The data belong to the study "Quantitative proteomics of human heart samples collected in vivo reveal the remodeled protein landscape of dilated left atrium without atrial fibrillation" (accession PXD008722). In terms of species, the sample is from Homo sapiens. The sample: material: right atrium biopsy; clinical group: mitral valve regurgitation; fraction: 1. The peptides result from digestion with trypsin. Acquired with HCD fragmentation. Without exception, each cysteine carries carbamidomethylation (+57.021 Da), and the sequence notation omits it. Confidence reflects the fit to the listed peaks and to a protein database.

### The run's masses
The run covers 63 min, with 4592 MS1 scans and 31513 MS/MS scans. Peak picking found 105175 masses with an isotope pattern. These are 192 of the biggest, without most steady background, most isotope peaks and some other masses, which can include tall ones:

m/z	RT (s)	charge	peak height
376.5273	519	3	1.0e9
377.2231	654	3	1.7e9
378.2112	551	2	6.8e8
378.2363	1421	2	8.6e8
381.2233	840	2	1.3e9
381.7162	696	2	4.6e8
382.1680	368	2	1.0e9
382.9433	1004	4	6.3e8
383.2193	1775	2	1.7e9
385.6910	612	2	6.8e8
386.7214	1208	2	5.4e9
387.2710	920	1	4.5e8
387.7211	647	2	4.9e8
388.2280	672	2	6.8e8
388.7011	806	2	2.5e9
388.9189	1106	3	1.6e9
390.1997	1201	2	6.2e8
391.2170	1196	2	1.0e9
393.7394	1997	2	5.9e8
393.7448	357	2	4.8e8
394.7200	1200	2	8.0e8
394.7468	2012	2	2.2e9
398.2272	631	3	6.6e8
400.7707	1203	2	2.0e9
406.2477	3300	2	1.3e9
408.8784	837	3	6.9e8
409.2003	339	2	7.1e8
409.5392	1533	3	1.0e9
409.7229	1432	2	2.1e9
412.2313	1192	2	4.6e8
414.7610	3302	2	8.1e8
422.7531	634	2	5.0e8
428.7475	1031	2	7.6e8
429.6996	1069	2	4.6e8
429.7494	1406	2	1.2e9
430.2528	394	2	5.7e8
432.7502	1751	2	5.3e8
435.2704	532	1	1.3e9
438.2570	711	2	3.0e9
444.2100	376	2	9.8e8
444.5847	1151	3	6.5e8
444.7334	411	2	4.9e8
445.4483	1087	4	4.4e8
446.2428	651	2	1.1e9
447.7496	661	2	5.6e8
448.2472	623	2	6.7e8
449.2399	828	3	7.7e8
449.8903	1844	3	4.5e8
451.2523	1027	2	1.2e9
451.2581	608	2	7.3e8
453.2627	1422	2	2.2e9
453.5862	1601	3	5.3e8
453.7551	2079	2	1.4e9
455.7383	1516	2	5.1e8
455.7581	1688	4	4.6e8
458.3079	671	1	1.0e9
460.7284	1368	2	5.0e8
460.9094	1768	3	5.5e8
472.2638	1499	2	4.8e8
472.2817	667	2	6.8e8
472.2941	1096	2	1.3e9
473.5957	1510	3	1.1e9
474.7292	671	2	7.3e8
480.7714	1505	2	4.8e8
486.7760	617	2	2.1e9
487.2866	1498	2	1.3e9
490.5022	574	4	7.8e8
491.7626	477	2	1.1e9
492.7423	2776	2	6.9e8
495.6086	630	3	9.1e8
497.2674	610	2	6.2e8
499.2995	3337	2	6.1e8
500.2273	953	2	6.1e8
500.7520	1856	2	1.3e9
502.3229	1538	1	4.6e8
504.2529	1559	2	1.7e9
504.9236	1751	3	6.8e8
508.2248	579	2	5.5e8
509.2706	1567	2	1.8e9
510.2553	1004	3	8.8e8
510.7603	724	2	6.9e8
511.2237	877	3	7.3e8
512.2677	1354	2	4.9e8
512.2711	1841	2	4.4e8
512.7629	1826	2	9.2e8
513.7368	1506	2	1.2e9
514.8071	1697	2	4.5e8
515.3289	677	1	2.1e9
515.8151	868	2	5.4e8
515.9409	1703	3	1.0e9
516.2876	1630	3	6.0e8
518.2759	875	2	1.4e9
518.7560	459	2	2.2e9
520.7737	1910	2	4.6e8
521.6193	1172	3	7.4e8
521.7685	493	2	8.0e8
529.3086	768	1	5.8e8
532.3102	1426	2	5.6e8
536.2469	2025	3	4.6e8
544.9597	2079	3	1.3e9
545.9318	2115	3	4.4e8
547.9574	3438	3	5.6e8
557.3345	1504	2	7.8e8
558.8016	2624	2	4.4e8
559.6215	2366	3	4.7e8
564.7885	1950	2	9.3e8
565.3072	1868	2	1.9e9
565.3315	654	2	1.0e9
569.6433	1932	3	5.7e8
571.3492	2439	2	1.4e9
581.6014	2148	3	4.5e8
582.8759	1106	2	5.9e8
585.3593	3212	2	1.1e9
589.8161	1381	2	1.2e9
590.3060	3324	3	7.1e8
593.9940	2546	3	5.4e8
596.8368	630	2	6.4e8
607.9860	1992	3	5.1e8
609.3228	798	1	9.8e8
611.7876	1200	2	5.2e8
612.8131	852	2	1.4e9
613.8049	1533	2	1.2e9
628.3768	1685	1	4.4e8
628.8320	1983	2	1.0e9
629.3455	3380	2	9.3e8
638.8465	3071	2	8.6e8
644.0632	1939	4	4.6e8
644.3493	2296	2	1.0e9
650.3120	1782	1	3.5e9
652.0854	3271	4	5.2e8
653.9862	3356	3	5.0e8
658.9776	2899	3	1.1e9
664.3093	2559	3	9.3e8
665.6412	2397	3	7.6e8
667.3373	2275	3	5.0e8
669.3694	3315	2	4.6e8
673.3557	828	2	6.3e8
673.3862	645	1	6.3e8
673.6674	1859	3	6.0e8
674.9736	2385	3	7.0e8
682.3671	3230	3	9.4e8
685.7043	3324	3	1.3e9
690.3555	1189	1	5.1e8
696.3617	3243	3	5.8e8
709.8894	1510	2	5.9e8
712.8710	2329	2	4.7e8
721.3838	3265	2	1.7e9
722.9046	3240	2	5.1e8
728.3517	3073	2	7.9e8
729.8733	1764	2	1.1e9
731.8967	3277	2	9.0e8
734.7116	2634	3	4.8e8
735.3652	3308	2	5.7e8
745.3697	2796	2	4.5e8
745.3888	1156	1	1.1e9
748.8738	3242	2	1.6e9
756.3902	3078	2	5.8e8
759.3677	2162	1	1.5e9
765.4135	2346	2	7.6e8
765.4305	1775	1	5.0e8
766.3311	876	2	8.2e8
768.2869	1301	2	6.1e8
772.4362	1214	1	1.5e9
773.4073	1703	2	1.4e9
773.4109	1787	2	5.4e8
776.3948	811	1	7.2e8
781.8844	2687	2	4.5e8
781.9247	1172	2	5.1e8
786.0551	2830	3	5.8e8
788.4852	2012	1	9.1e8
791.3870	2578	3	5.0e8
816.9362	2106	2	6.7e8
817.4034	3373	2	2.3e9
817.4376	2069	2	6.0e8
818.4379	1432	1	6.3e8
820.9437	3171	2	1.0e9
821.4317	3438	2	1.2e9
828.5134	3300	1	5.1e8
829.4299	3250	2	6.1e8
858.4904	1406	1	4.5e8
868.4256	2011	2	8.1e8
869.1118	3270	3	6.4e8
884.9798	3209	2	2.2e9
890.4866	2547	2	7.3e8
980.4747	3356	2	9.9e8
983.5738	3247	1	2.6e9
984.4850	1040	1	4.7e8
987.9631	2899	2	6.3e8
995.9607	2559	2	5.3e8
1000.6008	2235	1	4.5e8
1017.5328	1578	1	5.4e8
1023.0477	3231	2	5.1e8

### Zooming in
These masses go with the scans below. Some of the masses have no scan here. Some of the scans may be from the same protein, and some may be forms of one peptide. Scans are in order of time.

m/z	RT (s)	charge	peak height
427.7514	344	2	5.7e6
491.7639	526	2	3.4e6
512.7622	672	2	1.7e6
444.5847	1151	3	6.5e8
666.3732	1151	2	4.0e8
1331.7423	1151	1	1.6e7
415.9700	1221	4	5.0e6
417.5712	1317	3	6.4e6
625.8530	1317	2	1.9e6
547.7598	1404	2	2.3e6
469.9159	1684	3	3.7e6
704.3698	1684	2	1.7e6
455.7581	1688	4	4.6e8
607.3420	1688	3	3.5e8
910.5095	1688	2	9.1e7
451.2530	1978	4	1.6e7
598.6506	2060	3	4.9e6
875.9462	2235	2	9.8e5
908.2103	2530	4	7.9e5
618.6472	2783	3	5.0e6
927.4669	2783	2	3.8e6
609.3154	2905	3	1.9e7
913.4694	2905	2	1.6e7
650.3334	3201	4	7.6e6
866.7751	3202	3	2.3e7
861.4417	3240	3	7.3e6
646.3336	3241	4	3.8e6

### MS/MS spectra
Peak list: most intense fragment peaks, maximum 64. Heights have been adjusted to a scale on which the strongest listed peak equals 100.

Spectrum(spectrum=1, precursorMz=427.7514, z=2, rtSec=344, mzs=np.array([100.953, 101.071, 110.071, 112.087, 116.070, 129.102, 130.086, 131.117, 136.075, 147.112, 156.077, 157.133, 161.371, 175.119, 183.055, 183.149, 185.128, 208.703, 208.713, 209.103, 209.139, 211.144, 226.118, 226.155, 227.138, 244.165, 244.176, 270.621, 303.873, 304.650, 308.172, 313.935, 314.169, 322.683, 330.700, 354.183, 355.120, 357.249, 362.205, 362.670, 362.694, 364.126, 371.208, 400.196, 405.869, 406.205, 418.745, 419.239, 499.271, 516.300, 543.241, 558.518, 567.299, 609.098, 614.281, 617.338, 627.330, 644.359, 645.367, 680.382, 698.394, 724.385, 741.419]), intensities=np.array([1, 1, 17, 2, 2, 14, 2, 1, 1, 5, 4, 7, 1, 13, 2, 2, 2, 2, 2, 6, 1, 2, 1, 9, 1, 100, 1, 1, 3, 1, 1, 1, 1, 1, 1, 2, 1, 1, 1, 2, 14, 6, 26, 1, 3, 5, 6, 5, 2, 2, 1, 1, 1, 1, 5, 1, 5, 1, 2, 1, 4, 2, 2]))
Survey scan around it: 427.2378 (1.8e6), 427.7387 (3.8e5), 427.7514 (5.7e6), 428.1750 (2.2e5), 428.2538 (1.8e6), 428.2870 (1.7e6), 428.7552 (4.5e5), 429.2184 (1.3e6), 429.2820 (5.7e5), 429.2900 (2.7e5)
Possible sequences:
- LPQGQRR - possible, 40%
Fragment assignments:
101.07: Imm-Q
112.09: Imm-R-NH3
175.12: y1
183.15: a2
211.14: b2
314.17: y5-NH3^2
322.68: y5^2
362.69: y6-NH3^2
371.21: y6^2
418.75: precursor-H2O^2
419.24: precursor-NH3^2
499.27: y4-NH3
516.30: y4
567.30: int. PQGQR
627.33: y5-NH3
644.36: y5
680.38: b6
724.39: y6-NH3

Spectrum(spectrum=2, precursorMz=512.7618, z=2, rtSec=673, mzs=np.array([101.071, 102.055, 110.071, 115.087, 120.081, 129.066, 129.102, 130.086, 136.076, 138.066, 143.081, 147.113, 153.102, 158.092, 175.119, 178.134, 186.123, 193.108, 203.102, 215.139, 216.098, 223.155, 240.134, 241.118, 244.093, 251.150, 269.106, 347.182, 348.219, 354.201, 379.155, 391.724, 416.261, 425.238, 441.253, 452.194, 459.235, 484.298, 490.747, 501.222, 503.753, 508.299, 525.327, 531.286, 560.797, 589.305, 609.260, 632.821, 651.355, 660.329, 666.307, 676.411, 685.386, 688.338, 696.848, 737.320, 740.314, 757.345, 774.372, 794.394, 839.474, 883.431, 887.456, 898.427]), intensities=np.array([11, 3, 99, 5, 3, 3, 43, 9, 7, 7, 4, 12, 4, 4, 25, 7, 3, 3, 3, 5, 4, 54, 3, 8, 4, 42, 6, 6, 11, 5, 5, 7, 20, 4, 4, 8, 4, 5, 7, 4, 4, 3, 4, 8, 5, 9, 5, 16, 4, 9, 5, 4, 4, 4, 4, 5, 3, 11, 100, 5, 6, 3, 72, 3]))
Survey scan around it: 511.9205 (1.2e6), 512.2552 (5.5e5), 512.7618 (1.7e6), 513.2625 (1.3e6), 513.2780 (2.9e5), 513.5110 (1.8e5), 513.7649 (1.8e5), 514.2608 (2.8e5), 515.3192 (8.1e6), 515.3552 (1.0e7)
Possible sequences:
- HLNEDQLR - confident, 99%
Fragment assignments:
101.07: Imm-Q
102.06: Imm-E
110.07: Imm-H
158.09: y1-NH3
175.12: y1
216.10: int. NE-CO
223.16: a2
244.09: int. NE
251.15: b2
347.18: b3-H2O
416.26: y3
503.75: precursor-H2O^2
531.29: y4
609.26: b5
660.33: y5
737.32: b6
757.35: y6-NH3
774.37: y6
887.46: y7

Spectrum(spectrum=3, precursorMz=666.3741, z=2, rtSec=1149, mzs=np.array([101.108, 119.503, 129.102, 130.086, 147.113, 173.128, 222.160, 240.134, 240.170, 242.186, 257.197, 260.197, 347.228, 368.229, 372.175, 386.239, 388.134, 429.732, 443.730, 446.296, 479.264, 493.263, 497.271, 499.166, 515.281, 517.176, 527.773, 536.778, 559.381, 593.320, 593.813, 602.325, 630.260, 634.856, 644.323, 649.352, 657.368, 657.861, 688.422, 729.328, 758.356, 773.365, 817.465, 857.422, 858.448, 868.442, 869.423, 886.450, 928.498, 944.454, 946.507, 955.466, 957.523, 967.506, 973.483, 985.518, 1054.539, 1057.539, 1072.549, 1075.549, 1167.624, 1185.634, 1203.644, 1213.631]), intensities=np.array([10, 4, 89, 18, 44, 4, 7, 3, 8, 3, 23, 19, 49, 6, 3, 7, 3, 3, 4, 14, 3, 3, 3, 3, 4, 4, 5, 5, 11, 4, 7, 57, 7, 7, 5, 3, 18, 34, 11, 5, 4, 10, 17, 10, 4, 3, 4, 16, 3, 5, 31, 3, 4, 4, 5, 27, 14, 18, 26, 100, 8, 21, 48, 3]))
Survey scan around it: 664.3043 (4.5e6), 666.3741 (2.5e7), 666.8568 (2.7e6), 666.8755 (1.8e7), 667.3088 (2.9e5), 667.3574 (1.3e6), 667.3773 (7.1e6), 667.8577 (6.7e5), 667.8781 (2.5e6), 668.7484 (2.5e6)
Possible sequences:
- KKEEEELVSLK - confident, 99%
Fragment assignments:
101.11: a1
129.10: y1-H2O
130.09: y1-NH3
147.11: y1
240.17: b2-NH3
242.19: y2-H2O
257.20: b2
260.20: y2
347.23: y3
368.23: b3-H2O
372.18: int. EEL
386.24: b3
388.13: int. EEE
443.73: b7^2
446.30: y4
493.26: b8^2
497.27: b4-H2O
515.28: b4
517.18: int. EEEE
527.77: b9-H2O^2
536.78: b9^2
559.38: y5
593.32: b10^2
593.81: y10-NH3^2
602.33: y10^2
644.32: b5
657.37: precursor-H2O^2
657.86: precursor-NH3^2
688.42: y6
773.37: b6
817.47: y7
868.44: b7-H2O
869.42: b7-NH3
886.45: b7
928.50: y8-H2O
946.51: y8
957.52: a8
967.51: b8-H2O
985.52: b8
1054.54: b9-H2O
1057.54: y9-H2O
1072.55: b9
1075.55: y9
1167.62: b10-H2O
1185.63: b10
1203.64: y10

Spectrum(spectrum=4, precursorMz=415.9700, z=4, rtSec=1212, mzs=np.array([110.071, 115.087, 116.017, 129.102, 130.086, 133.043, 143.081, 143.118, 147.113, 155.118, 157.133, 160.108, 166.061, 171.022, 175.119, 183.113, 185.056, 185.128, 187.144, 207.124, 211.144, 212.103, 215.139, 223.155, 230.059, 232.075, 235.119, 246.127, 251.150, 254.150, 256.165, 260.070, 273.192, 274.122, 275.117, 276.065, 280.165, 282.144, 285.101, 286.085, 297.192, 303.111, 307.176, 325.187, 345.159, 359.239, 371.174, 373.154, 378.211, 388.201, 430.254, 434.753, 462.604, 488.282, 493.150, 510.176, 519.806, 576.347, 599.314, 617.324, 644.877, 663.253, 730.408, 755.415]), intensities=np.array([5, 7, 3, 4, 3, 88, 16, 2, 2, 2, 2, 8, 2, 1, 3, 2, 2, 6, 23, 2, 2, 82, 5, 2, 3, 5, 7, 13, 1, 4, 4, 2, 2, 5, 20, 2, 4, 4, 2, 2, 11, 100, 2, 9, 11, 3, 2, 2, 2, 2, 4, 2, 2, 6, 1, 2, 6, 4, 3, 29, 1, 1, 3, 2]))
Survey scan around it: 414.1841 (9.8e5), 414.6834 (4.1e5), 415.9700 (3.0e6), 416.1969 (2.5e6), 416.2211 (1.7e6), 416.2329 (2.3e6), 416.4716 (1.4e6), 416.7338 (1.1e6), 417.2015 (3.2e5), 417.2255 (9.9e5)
Possible sequences:
- CDPHIGLLHR(me2)GTEK - likely, 70%
Fragment assignments:
110.07: Imm-H
129.10: y1-H2O
130.09: y1-NH3
133.04: a1
147.11: y1
276.07: b2
378.21: y6^2
430.25: y11^3
434.75: y7^2
462.60: y12^3
510.18: b4
519.81: y9^2
576.35: y10^2
644.88: y11^2
755.42: y6

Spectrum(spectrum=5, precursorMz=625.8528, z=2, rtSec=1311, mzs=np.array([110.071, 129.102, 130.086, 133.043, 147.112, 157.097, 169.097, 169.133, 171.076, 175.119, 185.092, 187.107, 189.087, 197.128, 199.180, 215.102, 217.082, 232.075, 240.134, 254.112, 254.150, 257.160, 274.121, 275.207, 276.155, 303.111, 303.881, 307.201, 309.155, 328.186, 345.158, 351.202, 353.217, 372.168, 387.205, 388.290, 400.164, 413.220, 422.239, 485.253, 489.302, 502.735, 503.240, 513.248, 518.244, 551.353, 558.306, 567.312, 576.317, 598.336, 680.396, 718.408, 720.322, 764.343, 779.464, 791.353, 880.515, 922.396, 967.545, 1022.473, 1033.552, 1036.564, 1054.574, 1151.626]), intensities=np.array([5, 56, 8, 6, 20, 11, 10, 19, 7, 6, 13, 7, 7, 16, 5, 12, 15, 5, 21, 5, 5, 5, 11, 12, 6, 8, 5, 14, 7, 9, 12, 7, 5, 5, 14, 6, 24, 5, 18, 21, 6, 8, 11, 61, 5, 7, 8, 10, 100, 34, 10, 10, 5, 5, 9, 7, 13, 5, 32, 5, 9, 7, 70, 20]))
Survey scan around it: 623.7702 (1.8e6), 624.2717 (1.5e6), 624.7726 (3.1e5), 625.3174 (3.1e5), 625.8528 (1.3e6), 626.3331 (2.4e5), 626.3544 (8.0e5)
Possible sequences:
- VPSSTVEYLKK - confident, 99%
Fragment assignments:
129.10: y1-H2O
130.09: y1-NH3
147.11: y1
169.13: a2
197.13: b2
275.21: y2
388.29: y3
551.35: y4
567.31: y10-H2O^2
576.32: y10^2
680.40: y5
779.46: y6
880.52: y7
967.55: y8
1036.56: y9-H2O
1054.57: y9
1151.63: y10

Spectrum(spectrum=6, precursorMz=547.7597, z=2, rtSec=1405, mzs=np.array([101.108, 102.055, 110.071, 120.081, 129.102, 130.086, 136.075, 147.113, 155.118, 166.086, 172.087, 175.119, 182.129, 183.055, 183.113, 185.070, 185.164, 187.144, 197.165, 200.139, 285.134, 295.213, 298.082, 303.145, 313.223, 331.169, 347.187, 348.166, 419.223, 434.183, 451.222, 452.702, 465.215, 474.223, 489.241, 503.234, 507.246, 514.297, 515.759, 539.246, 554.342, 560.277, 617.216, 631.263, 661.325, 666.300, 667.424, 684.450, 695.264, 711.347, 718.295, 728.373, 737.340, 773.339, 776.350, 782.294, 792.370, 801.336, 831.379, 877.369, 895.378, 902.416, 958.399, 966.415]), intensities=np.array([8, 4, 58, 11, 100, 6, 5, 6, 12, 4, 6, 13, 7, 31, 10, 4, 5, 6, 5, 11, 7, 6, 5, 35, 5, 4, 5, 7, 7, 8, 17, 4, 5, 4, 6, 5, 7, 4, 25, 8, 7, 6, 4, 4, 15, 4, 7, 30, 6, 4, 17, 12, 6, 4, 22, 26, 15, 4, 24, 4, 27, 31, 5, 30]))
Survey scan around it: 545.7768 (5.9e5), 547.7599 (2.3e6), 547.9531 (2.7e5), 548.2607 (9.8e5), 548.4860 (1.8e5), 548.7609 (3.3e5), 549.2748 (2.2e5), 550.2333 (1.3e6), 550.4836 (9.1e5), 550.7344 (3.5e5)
Possible sequences:
- KALSNM(ox)MHF - confident, 98%
Fragment assignments:
101.11: a1
110.07: Imm-H
120.08: Imm-F
166.09: y1
182.13: b2-H2O
183.11: b2-NH3
200.14: b2
285.13: y2-H2O
295.21: b3-H2O
303.15: y2
313.22: b3
331.17: b6^2
434.18: y3
465.22: b8^2
514.30: b5
515.76: precursor-CH4SO^2
539.25: precursor-NH3^2
631.26: y5-CH4SO
695.26: y5
718.30: y6-CH4SO
728.37: b7-CH4SO
782.29: y6
792.37: b7
831.38: y7-CH4SO
877.37: y7-H2O
895.38: y7
902.42: y8-CH4SO
966.42: y8

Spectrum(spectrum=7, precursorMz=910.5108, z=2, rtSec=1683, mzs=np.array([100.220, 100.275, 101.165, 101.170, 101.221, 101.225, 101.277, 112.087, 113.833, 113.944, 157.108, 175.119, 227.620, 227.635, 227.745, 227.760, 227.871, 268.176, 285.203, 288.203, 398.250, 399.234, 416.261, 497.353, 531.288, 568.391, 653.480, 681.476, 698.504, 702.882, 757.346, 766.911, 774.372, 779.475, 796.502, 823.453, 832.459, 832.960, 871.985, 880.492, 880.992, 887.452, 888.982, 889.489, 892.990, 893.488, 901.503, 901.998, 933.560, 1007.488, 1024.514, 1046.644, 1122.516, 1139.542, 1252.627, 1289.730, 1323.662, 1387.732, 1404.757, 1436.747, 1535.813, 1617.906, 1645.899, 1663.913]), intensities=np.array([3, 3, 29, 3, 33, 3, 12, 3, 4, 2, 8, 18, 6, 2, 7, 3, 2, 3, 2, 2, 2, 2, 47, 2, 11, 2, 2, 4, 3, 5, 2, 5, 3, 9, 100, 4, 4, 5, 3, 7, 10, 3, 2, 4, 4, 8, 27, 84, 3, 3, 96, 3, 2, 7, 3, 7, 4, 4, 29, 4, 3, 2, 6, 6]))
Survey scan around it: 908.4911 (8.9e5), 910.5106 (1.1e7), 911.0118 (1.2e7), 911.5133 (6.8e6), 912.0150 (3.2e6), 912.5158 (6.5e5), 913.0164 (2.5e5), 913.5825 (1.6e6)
Compared with scan 2, this peptide measures about 795.50 Da heavier. The peaks in common include that scan's y1, y3, y4, y6 and y7. Moved by the same mass: scan 2's b2 to 1046.64 (b9 here), b5 to 1404.76 (b12 here).
Possible sequences:
- RKVLAIDHLNEDQLR - confident, 99%
Fragment assignments:
112.09: Imm-R-NH3
157.11: y1-H2O
175.12: y1
268.18: b2-NH3
285.20: b2
288.20: y2
398.25: y3-H2O
399.23: y3-NH3
416.26: y3
497.35: b4
531.29: y4
568.39: b5
653.48: a6
681.48: b6
702.88: b12^2
757.35: y6-NH3
766.91: b13^2
774.37: y6
779.48: b7-NH3
796.50: b7
823.45: b14^2
832.46: y14^2
832.96: y14^2 13C
887.45: y7
901.50: precursor-H2O^2
902.00: precursor-NH3^2
933.56: b8
1007.49: y8-NH3
1024.51: y8
1046.64: b9
1122.52: y9-NH3
1139.54: y9
1252.63: y10
1289.73: b11
1323.66: y11
1387.73: b12-NH3
1404.76: b12
1436.75: y12
1535.81: y13
1617.91: a14
1645.90: b14
1663.91: y14

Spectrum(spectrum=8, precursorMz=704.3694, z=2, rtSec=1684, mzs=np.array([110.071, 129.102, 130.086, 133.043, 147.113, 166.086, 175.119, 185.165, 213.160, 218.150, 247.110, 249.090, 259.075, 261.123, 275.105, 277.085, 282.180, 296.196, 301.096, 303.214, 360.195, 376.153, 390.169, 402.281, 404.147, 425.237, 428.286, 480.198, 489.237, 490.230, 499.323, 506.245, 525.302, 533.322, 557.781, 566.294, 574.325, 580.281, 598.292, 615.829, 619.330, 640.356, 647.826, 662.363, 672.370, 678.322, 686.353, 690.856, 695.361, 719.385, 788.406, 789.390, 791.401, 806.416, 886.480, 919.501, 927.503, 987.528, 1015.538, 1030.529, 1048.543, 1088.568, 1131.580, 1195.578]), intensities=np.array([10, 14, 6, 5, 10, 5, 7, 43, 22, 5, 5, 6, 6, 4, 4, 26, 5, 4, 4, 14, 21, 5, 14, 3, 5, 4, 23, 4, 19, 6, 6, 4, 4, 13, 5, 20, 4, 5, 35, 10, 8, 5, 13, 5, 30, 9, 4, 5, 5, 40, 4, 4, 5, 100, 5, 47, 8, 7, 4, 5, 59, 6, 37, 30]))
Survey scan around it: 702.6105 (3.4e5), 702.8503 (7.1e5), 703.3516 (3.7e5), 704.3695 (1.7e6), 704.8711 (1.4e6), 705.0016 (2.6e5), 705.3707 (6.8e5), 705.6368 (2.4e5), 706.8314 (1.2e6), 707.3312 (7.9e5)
Possible sequences:
- LVM(ox)ELSGEMVRK - confident, 99%
Fragment assignments:
129.10: y1-H2O
130.09: y1-NH3
147.11: y1
185.17: a2
213.16: b2
247.11: int. VM(ox)
249.09: int. M(ox)E-CO
259.08: int. M(ox)E-H2O
277.09: int. M(ox)E
296.20: b3-CH4SO
303.21: y2
360.20: b3
376.15: int. VM(ox)E
390.17: int. M(ox)EL
402.28: y3
425.24: b4-CH4SO
489.24: b4
533.32: y4
566.29: y10-CH4SO^2
598.29: y10^2
615.83: y11-CH4SO^2
647.83: y11^2
662.36: y5
672.37: precursor-CH4SO^2
695.36: precursor-H2O^2
719.39: y6
788.41: y7-H2O
789.39: y7-NH3
806.42: y7
919.50: y8
1030.53: y9-H2O
1048.54: y9
1131.58: y10-CH4SO
1195.58: y10

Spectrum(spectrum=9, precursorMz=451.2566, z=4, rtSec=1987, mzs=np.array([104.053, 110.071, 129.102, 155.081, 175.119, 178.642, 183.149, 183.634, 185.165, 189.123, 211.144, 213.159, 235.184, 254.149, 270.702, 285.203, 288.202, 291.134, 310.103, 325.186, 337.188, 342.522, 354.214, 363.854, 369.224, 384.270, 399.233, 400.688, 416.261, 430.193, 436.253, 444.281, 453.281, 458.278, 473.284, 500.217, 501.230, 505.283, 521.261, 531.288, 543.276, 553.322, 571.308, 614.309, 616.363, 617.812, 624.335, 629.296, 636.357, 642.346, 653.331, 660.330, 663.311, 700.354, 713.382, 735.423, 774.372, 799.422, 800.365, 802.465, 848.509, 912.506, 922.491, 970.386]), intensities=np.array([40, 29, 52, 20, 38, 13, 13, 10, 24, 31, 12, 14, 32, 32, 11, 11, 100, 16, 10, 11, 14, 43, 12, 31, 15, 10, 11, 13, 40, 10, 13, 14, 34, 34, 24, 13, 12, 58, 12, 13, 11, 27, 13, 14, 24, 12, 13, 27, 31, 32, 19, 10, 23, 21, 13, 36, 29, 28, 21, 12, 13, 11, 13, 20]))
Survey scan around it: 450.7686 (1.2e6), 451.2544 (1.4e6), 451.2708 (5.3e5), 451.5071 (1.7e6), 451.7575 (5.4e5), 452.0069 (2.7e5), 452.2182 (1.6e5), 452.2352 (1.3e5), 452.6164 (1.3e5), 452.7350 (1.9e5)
Compared with scan 7, this peptide measures about 18.01 Da lighter. The peaks in common include scan 7's b2, y1, y2, y3, y4 and y6.
Possible sequences:
- RKVLAID(-h2o)HLNEDQLR - probable, 85%
Fragment assignments:
110.07: Imm-H
175.12: y1
183.63: b3-H2O^2
285.20: b2
288.20: y2
384.27: b3
399.23: y3-NH3
416.26: y3
458.28: b8^2
531.29: y4
617.81: y10^2
636.36: b11^2
653.33: y11^2
660.33: y5
774.37: y6

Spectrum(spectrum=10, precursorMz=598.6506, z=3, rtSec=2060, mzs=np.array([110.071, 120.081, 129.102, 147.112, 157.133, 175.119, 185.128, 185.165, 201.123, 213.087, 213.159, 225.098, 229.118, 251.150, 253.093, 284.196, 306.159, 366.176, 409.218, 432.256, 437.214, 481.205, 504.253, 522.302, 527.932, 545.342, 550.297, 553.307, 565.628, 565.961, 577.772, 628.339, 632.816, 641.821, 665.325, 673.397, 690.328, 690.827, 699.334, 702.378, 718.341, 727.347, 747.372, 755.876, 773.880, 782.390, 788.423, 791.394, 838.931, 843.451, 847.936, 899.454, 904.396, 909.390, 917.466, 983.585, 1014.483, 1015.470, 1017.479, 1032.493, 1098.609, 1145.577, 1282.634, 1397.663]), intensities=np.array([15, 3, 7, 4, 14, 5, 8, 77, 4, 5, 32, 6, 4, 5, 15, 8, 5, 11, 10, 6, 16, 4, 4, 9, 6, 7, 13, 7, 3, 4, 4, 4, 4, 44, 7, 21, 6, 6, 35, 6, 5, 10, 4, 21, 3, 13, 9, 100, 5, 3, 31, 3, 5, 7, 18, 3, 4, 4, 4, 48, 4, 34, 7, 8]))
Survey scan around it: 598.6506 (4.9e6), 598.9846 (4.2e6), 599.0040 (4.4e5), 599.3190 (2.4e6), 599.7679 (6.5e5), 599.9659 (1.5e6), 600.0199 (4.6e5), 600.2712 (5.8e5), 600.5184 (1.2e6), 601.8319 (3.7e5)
Possible sequences:
- VLAIDHLN(deam)EDQLREK - confident, 99%
Fragment assignments:
110.07: Imm-H
129.10: y1-H2O
147.11: y1
157.13: int. LA-CO
185.13: int. LA
185.17: a2
201.12: int. ID-CO
213.16: b2
225.10: int. DH-CO
229.12: int. ID
251.15: int. HL
253.09: int. DH
284.20: b3
366.18: int. IDH
432.26: y3
437.21: int. AIDH
481.21: int. DHLN(deam)
504.25: y12^3
527.93: y13^3
545.34: y4
565.63: y14^3
565.96: y14^3 13C
632.82: y10-H2O^2
641.82: y10^2
673.40: y5
690.33: y11-H2O^2
690.83: y11-NH3^2
699.33: y11^2
755.88: y12^2
782.39: y13-H2O^2
788.42: y6
791.39: y13^2
838.93: y14-H2O^2
847.94: y14^2
899.45: y7-H2O
917.47: y7
1014.48: y8-H2O
1015.47: y8-NH3
1032.49: y8
1145.58: y9
1282.63: y10
1397.66: y11

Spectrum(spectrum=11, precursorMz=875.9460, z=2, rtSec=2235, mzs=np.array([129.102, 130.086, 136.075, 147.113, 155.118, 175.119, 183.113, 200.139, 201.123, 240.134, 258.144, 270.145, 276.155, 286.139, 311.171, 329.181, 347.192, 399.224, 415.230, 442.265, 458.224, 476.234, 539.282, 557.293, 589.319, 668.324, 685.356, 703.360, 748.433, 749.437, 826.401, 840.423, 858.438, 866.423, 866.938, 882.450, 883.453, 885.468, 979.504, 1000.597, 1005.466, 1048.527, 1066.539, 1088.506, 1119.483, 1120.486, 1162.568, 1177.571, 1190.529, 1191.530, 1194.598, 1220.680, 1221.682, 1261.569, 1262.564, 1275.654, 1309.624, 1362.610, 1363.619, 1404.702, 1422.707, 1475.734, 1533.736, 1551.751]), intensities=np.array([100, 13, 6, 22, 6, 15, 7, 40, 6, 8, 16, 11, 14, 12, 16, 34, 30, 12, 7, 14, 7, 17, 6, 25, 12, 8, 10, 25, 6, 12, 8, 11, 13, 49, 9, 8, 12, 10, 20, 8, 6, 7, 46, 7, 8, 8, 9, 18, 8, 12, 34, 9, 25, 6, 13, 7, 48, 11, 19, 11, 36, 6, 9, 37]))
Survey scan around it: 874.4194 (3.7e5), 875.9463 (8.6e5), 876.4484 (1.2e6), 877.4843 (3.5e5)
Possible sequences:
- KELWQSIYNLEAEK - probable, 90%
Fragment assignments:
129.10: y1-H2O
130.09: y1-NH3
136.08: Imm-Y
147.11: y1
183.11: int. SI-H2O
201.12: int. SI
240.13: b2-H2O
258.14: b2
276.16: y2
329.18: y3-H2O
347.19: y3
458.22: y4-H2O
476.23: y4
589.32: y5
703.36: y6
866.42: y7
866.94: precursor-H2O^2
979.50: y8
1066.54: y9
1177.57: y10-NH3
1194.60: y10
1275.65: b10
1404.70: b11
1475.73: b12

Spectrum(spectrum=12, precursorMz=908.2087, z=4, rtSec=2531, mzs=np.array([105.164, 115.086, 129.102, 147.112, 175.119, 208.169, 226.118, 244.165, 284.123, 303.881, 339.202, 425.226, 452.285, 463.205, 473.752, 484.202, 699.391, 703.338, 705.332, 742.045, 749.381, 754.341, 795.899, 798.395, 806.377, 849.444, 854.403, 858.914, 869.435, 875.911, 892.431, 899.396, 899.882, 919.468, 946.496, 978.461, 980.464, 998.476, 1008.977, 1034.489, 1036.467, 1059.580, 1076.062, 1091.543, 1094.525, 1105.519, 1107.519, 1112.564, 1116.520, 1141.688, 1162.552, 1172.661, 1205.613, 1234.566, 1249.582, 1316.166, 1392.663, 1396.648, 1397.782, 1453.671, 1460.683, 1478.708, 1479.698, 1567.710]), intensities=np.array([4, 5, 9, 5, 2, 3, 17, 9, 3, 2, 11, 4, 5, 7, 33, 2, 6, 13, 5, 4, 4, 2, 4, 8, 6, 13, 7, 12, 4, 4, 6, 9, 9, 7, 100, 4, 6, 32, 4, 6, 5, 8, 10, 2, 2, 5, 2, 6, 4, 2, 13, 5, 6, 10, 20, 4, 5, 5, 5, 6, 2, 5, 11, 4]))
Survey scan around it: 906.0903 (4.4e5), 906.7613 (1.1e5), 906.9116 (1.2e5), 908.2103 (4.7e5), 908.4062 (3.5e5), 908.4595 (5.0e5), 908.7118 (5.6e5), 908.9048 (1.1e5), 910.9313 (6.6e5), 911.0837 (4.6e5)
Possible sequences:
- VKEASPADAEPPQASPGQ(deam)GAGSPTPQLLPPIEEHPK as its M+1 isotope - likely, 65%
- VKEASPADAEPPQ(deam)ASPGQGAGSPTPQLLPPIEEHPK as its M+1 isotope - unlikely, 25%
Fragment assignments (first sequence):
129.10: y1-H2O
147.11: y1
226.12: int. PQ
244.17: y2
284.12: int. PAD
339.20: b3-H2O
425.23: y7^2
452.29: int. PQLL
473.75: y8^2
484.20: int. PADAE
699.39: y12^2
703.34: int. PPIEEH
798.40: b8
849.44: y7
869.44: b9
946.50: y8
980.46: b10-H2O
998.48: b10
1059.58: y9
1076.06: y21^2
1091.54: y33^3
1107.52: b24-H2O^2
1116.52: b24^2
1172.66: y10
1316.17: y26^2
1397.78: y12
1478.71: b15
1479.70: b15 13C

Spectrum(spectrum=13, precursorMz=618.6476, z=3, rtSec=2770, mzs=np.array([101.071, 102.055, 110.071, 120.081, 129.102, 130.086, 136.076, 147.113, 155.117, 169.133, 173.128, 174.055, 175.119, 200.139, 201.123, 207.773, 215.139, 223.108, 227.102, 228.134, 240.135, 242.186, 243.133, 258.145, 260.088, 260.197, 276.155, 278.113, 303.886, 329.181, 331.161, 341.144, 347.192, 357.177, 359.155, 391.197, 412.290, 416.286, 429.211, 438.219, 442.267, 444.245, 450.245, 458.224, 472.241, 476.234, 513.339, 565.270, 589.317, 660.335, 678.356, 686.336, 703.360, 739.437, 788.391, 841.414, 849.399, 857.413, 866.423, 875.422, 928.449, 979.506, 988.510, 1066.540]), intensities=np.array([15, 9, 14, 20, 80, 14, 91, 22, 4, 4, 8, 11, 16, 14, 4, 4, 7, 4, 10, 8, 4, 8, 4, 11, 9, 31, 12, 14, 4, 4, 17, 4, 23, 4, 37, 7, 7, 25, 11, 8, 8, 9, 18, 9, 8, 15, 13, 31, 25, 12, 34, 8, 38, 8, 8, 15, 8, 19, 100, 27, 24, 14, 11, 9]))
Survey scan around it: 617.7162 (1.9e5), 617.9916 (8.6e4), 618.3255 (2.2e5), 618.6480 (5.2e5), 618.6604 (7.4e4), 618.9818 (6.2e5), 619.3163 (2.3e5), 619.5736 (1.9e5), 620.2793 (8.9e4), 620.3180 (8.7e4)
Against scan 11, this peptide measures about 103.04 Da heavier. The peaks in common include scan 11's y2, y3, y4, y5, y6, y7, y8 and y9.
Possible sequences:
- AKELW(diox)QSIYNLEAEK - probable, 90%
Fragment assignments:
101.07: Imm-Q
102.06: Imm-E
129.10: y1-H2O
130.09: y1-NH3
136.08: Imm-Y
147.11: y1
173.13: int. SI-CO
200.14: b2
201.12: int. SI
215.14: int. EL-CO
228.13: int. NL
243.13: int. EL
258.15: y2-H2O
276.16: y2
278.11: int. YN
329.18: b3
347.19: y3
357.18: int. NLE
391.20: int. IYN
429.21: b7-H2O^2
438.22: b7^2
442.27: b4
458.22: y4-H2O
476.23: y4
589.32: y5
660.34: b5
686.34: y6-NH3
703.36: y6
788.39: b6
849.40: y7-NH3
857.41: b7-H2O
866.42: y7
875.42: b7
979.51: y8
988.51: b8
1066.54: y9

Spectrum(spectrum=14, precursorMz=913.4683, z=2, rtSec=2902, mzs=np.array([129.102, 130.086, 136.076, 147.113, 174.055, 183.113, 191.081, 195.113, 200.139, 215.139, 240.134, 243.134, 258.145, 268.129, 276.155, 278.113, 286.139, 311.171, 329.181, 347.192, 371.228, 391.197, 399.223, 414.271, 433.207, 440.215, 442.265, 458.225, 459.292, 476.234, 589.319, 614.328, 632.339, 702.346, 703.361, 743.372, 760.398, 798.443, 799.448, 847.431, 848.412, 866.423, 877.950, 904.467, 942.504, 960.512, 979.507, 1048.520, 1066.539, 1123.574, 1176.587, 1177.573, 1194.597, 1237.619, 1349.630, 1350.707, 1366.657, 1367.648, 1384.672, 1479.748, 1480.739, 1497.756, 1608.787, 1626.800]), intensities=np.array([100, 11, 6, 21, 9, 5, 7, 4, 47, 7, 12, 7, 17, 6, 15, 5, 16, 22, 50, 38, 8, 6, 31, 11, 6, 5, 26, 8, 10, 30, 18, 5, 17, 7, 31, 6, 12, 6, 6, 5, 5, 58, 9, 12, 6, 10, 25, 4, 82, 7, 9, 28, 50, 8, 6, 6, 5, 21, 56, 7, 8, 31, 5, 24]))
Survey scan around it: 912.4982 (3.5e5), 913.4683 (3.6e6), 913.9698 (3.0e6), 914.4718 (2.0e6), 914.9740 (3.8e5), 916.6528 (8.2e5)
Relative to scan 13, this peptide measures about 28.00 Da lighter. Shared peaks include scan 13's y2, y3, y4, y5, y6, y7, y8 and y9. Moved by the same mass: scan 13's b5 to 632.34, b6 to 760.40, b7 to 847.43, b8 to 960.51.
Possible sequences:
- AKELW(kyn)QSIYNLEAEK - probable, 90%
Fragment assignments:
129.10: y1-H2O
130.09: y1-NH3
136.08: Imm-Y
147.11: y1
183.11: b2-NH3
200.14: b2
215.14: int. EL-CO
243.13: int. EL
258.15: y2-H2O
276.16: y2
278.11: int. YN
311.17: b3-H2O
329.18: b3
347.19: y3
371.23: int. KEL
391.20: int. IYN
414.27: a4
433.21: int. ELW(kyn)
442.27: b4
458.23: y4-H2O
476.23: y4
589.32: y5
614.33: b5-H2O
632.34: b5
703.36: y6
743.37: b6-NH3
760.40: b6
847.43: b7
848.41: y7-H2O
866.42: y7
877.95: y14^2
904.47: precursor-H2O^2
942.50: b8-H2O
960.51: b8
979.51: y8
1048.52: y9-H2O
1066.54: y9
1123.57: b9
1176.59: y10-H2O
1177.57: y10-NH3
1194.60: y10
1237.62: b10
1350.71: b11
1366.66: y11-H2O
1367.65: y11-NH3
1384.67: y11
1479.75: b12
1480.74: y12-NH3
1497.76: y12
1608.79: y13-H2O
1626.80: y13

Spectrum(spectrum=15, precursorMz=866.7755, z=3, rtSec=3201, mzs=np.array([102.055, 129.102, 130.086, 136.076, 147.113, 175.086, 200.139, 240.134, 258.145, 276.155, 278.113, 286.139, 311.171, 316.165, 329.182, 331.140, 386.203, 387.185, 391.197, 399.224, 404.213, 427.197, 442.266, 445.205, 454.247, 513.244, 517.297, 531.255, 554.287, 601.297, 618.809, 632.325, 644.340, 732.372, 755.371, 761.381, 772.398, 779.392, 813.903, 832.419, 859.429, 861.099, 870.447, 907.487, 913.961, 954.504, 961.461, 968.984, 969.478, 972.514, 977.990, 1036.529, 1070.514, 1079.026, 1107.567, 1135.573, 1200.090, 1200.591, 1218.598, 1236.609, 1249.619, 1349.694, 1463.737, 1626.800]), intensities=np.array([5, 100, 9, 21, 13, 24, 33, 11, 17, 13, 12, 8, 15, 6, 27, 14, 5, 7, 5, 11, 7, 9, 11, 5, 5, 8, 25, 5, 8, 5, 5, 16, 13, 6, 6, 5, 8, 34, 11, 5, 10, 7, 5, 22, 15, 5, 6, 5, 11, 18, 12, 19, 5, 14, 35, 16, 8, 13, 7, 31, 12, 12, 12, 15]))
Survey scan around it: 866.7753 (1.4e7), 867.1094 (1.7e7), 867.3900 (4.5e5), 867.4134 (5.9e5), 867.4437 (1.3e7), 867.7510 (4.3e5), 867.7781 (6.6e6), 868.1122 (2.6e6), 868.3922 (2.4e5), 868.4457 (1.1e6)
Relative to scan 13, this peptide measures about 744.38 Da heavier. Recurring here: scan 13's b2, b3, b4, y1 and y2.
Possible sequences:
- AKELW(ox)QSIYNLEAEKFDLQEK - probable, 90%
Fragment assignments:
102.06: Imm-E
129.10: y1-H2O
130.09: y1-NH3
136.08: Imm-Y
147.11: y1
200.14: b2
258.15: y2-H2O
276.16: y2
278.11: int. YN
311.17: b3-H2O
316.17: int. LW(ox)
329.18: b3
331.14: int. W(ox)Q
386.20: y3-H2O
387.19: y3-NH3
391.20: int. IYN
404.21: y3
427.20: int. ELW(ox)-H2O
442.27: b4
445.21: int. ELW(ox)
454.25: y7^2
517.30: y4
531.26: int. LW(ox)QS
554.29: y9^2
618.81: y10^2
632.33: y5
644.34: b5
732.37: y12^2
755.37: b6-NH3
761.38: y6-H2O
772.40: b6
779.39: y6
813.90: y13^2
859.43: b7
861.10: precursor-NH3^3
870.45: y14^2
907.49: y7
913.96: y15^2
954.50: b8-H2O
968.98: y16-H2O^2
969.48: y16-NH3^2
972.51: b8
977.99: y16^2
1036.53: y8
1070.51: y17-NH3^2
1079.03: y17^2
1107.57: y9
1135.57: b9
1200.09: y19^2
1200.59: y19^2 13C
1218.60: y10-H2O
1236.61: y10
1249.62: b10
1349.69: y11
1463.74: y12
1626.80: y13

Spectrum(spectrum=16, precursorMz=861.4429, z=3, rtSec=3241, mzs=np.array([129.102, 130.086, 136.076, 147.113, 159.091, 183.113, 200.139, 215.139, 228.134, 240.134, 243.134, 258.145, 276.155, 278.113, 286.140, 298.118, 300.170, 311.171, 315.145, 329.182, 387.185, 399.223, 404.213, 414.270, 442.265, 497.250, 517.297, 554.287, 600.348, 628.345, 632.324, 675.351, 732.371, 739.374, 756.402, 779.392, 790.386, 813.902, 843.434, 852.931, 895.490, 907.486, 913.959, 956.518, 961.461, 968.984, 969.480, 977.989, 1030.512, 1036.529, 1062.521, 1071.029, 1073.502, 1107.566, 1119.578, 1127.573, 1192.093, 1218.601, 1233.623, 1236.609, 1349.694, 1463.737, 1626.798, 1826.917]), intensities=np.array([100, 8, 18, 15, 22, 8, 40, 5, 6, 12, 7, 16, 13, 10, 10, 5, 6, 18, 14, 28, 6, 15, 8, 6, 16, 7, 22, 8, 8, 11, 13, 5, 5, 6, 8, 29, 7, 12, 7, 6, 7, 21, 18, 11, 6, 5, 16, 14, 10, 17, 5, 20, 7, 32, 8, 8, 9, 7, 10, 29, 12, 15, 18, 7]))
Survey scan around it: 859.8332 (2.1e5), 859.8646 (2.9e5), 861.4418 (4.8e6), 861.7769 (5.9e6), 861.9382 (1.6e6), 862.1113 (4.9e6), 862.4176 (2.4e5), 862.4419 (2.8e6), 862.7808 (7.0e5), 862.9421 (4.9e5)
Against scan 15, the neutral mass is about 16.00 Da lighter. The peaks in common include scan 15's y10, y11, y12, y12^2, y13, y13^2, y15^2 and y16^2. Shifted by that mass: scan 15's b5 to 628.35, b6 to 756.40, b7 to 843.43, b8 to 956.52, b9 to 1119.58.
Possible sequences:
- AKELWQSIYNLEAEKFDLQEK - confident, 99%
Fragment assignments:
129.10: y1-H2O
130.09: y1-NH3
136.08: Imm-Y
147.11: y1
159.09: Imm-W
183.11: b2-NH3
200.14: b2
215.14: int. EL-CO
228.13: int. NL
243.13: int. EL
258.15: y2-H2O
276.16: y2
278.11: int. YN
300.17: int. LW
311.17: b3-H2O
315.15: int. WQ
329.18: b3
387.19: y3-NH3
404.21: y3
414.27: a4
442.27: b4
517.30: y4
554.29: y9^2
600.35: a5
628.35: b5
632.32: y5
675.35: y11^2
732.37: y12^2
739.37: b6-NH3
756.40: b6
779.39: y6
813.90: y13^2
843.43: b7
907.49: y7
913.96: y15^2
956.52: b8
968.98: y16-H2O^2
969.48: y16-NH3^2
977.99: y16^2
1036.53: y8
1062.52: y17-NH3^2
1071.03: y17^2
1107.57: y9
1119.58: b9
1127.57: y18^2
1192.09: y19^2
1218.60: b20^2
1233.62: b10
1236.61: y10
1349.69: y11
1463.74: y12
1626.80: y13
1826.92: y15

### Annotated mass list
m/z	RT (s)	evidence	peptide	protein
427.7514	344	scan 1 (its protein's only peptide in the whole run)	LPQGQRR (only a guess)	SLC25A10, if the peptide is right (rests on one peptide)
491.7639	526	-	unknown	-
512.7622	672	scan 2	HLNEDQLR	TNNT2
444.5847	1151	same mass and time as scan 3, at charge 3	KKEEEELVSLK	TNNT2
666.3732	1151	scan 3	KKEEEELVSLK	TNNT2
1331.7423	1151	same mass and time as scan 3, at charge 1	KKEEEELVSLK	TNNT2
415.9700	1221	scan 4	CDPHIGLLHR(me2)GTEK (uncertain)	NDUFS2, if the peptide is right
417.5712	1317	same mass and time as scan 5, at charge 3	VPSSTVEYLKK	AAMDC
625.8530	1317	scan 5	VPSSTVEYLKK	AAMDC
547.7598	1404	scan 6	KALSNM(ox)MHF	TNNT2
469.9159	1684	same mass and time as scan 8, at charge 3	LVM(ox)ELSGEMVRK	NDUFS2
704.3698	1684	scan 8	LVM(ox)ELSGEMVRK	NDUFS2
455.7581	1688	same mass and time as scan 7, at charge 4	RKVLAIDHLNEDQLR	TNNT2
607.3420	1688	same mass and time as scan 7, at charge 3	RKVLAIDHLNEDQLR	TNNT2
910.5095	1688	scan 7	RKVLAIDHLNEDQLR	TNNT2
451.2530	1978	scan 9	RKVLAID(-h2o)HLNEDQLR	TNNT2
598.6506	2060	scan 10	VLAIDHLN(deam)EDQLREK	TNNT2
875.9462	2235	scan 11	KELWQSIYNLEAEK	TNNT2
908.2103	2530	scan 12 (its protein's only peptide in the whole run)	VKEASPADAEPPQASPGQ(deam)GAGSPTPQLLPPIEEHPK as its M+1 isotope (uncertain)	MYBPHL (rests on one peptide)
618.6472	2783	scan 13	AKELW(diox)QSIYNLEAEK	TNNT2
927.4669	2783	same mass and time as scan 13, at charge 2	AKELW(diox)QSIYNLEAEK	TNNT2
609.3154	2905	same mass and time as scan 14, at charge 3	AKELW(kyn)QSIYNLEAEK	TNNT2
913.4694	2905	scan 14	AKELW(kyn)QSIYNLEAEK	TNNT2
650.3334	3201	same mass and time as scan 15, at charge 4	AKELW(ox)QSIYNLEAEKFDLQEK	TNNT2
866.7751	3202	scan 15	AKELW(ox)QSIYNLEAEKFDLQEK	TNNT2
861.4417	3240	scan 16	AKELWQSIYNLEAEKFDLQEK	TNNT2
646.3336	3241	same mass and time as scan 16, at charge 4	AKELWQSIYNLEAEKFDLQEK	TNNT2

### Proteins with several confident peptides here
- Scans 2, 3, 6, 7, 9, 10, 11, 13, 14, 15 and 16: 8 peptides of Troponin T, cardiac muscle (TNNT2, P45379). These scans cover residues 124-134, 186-194 and 226-263 of its 298 residues.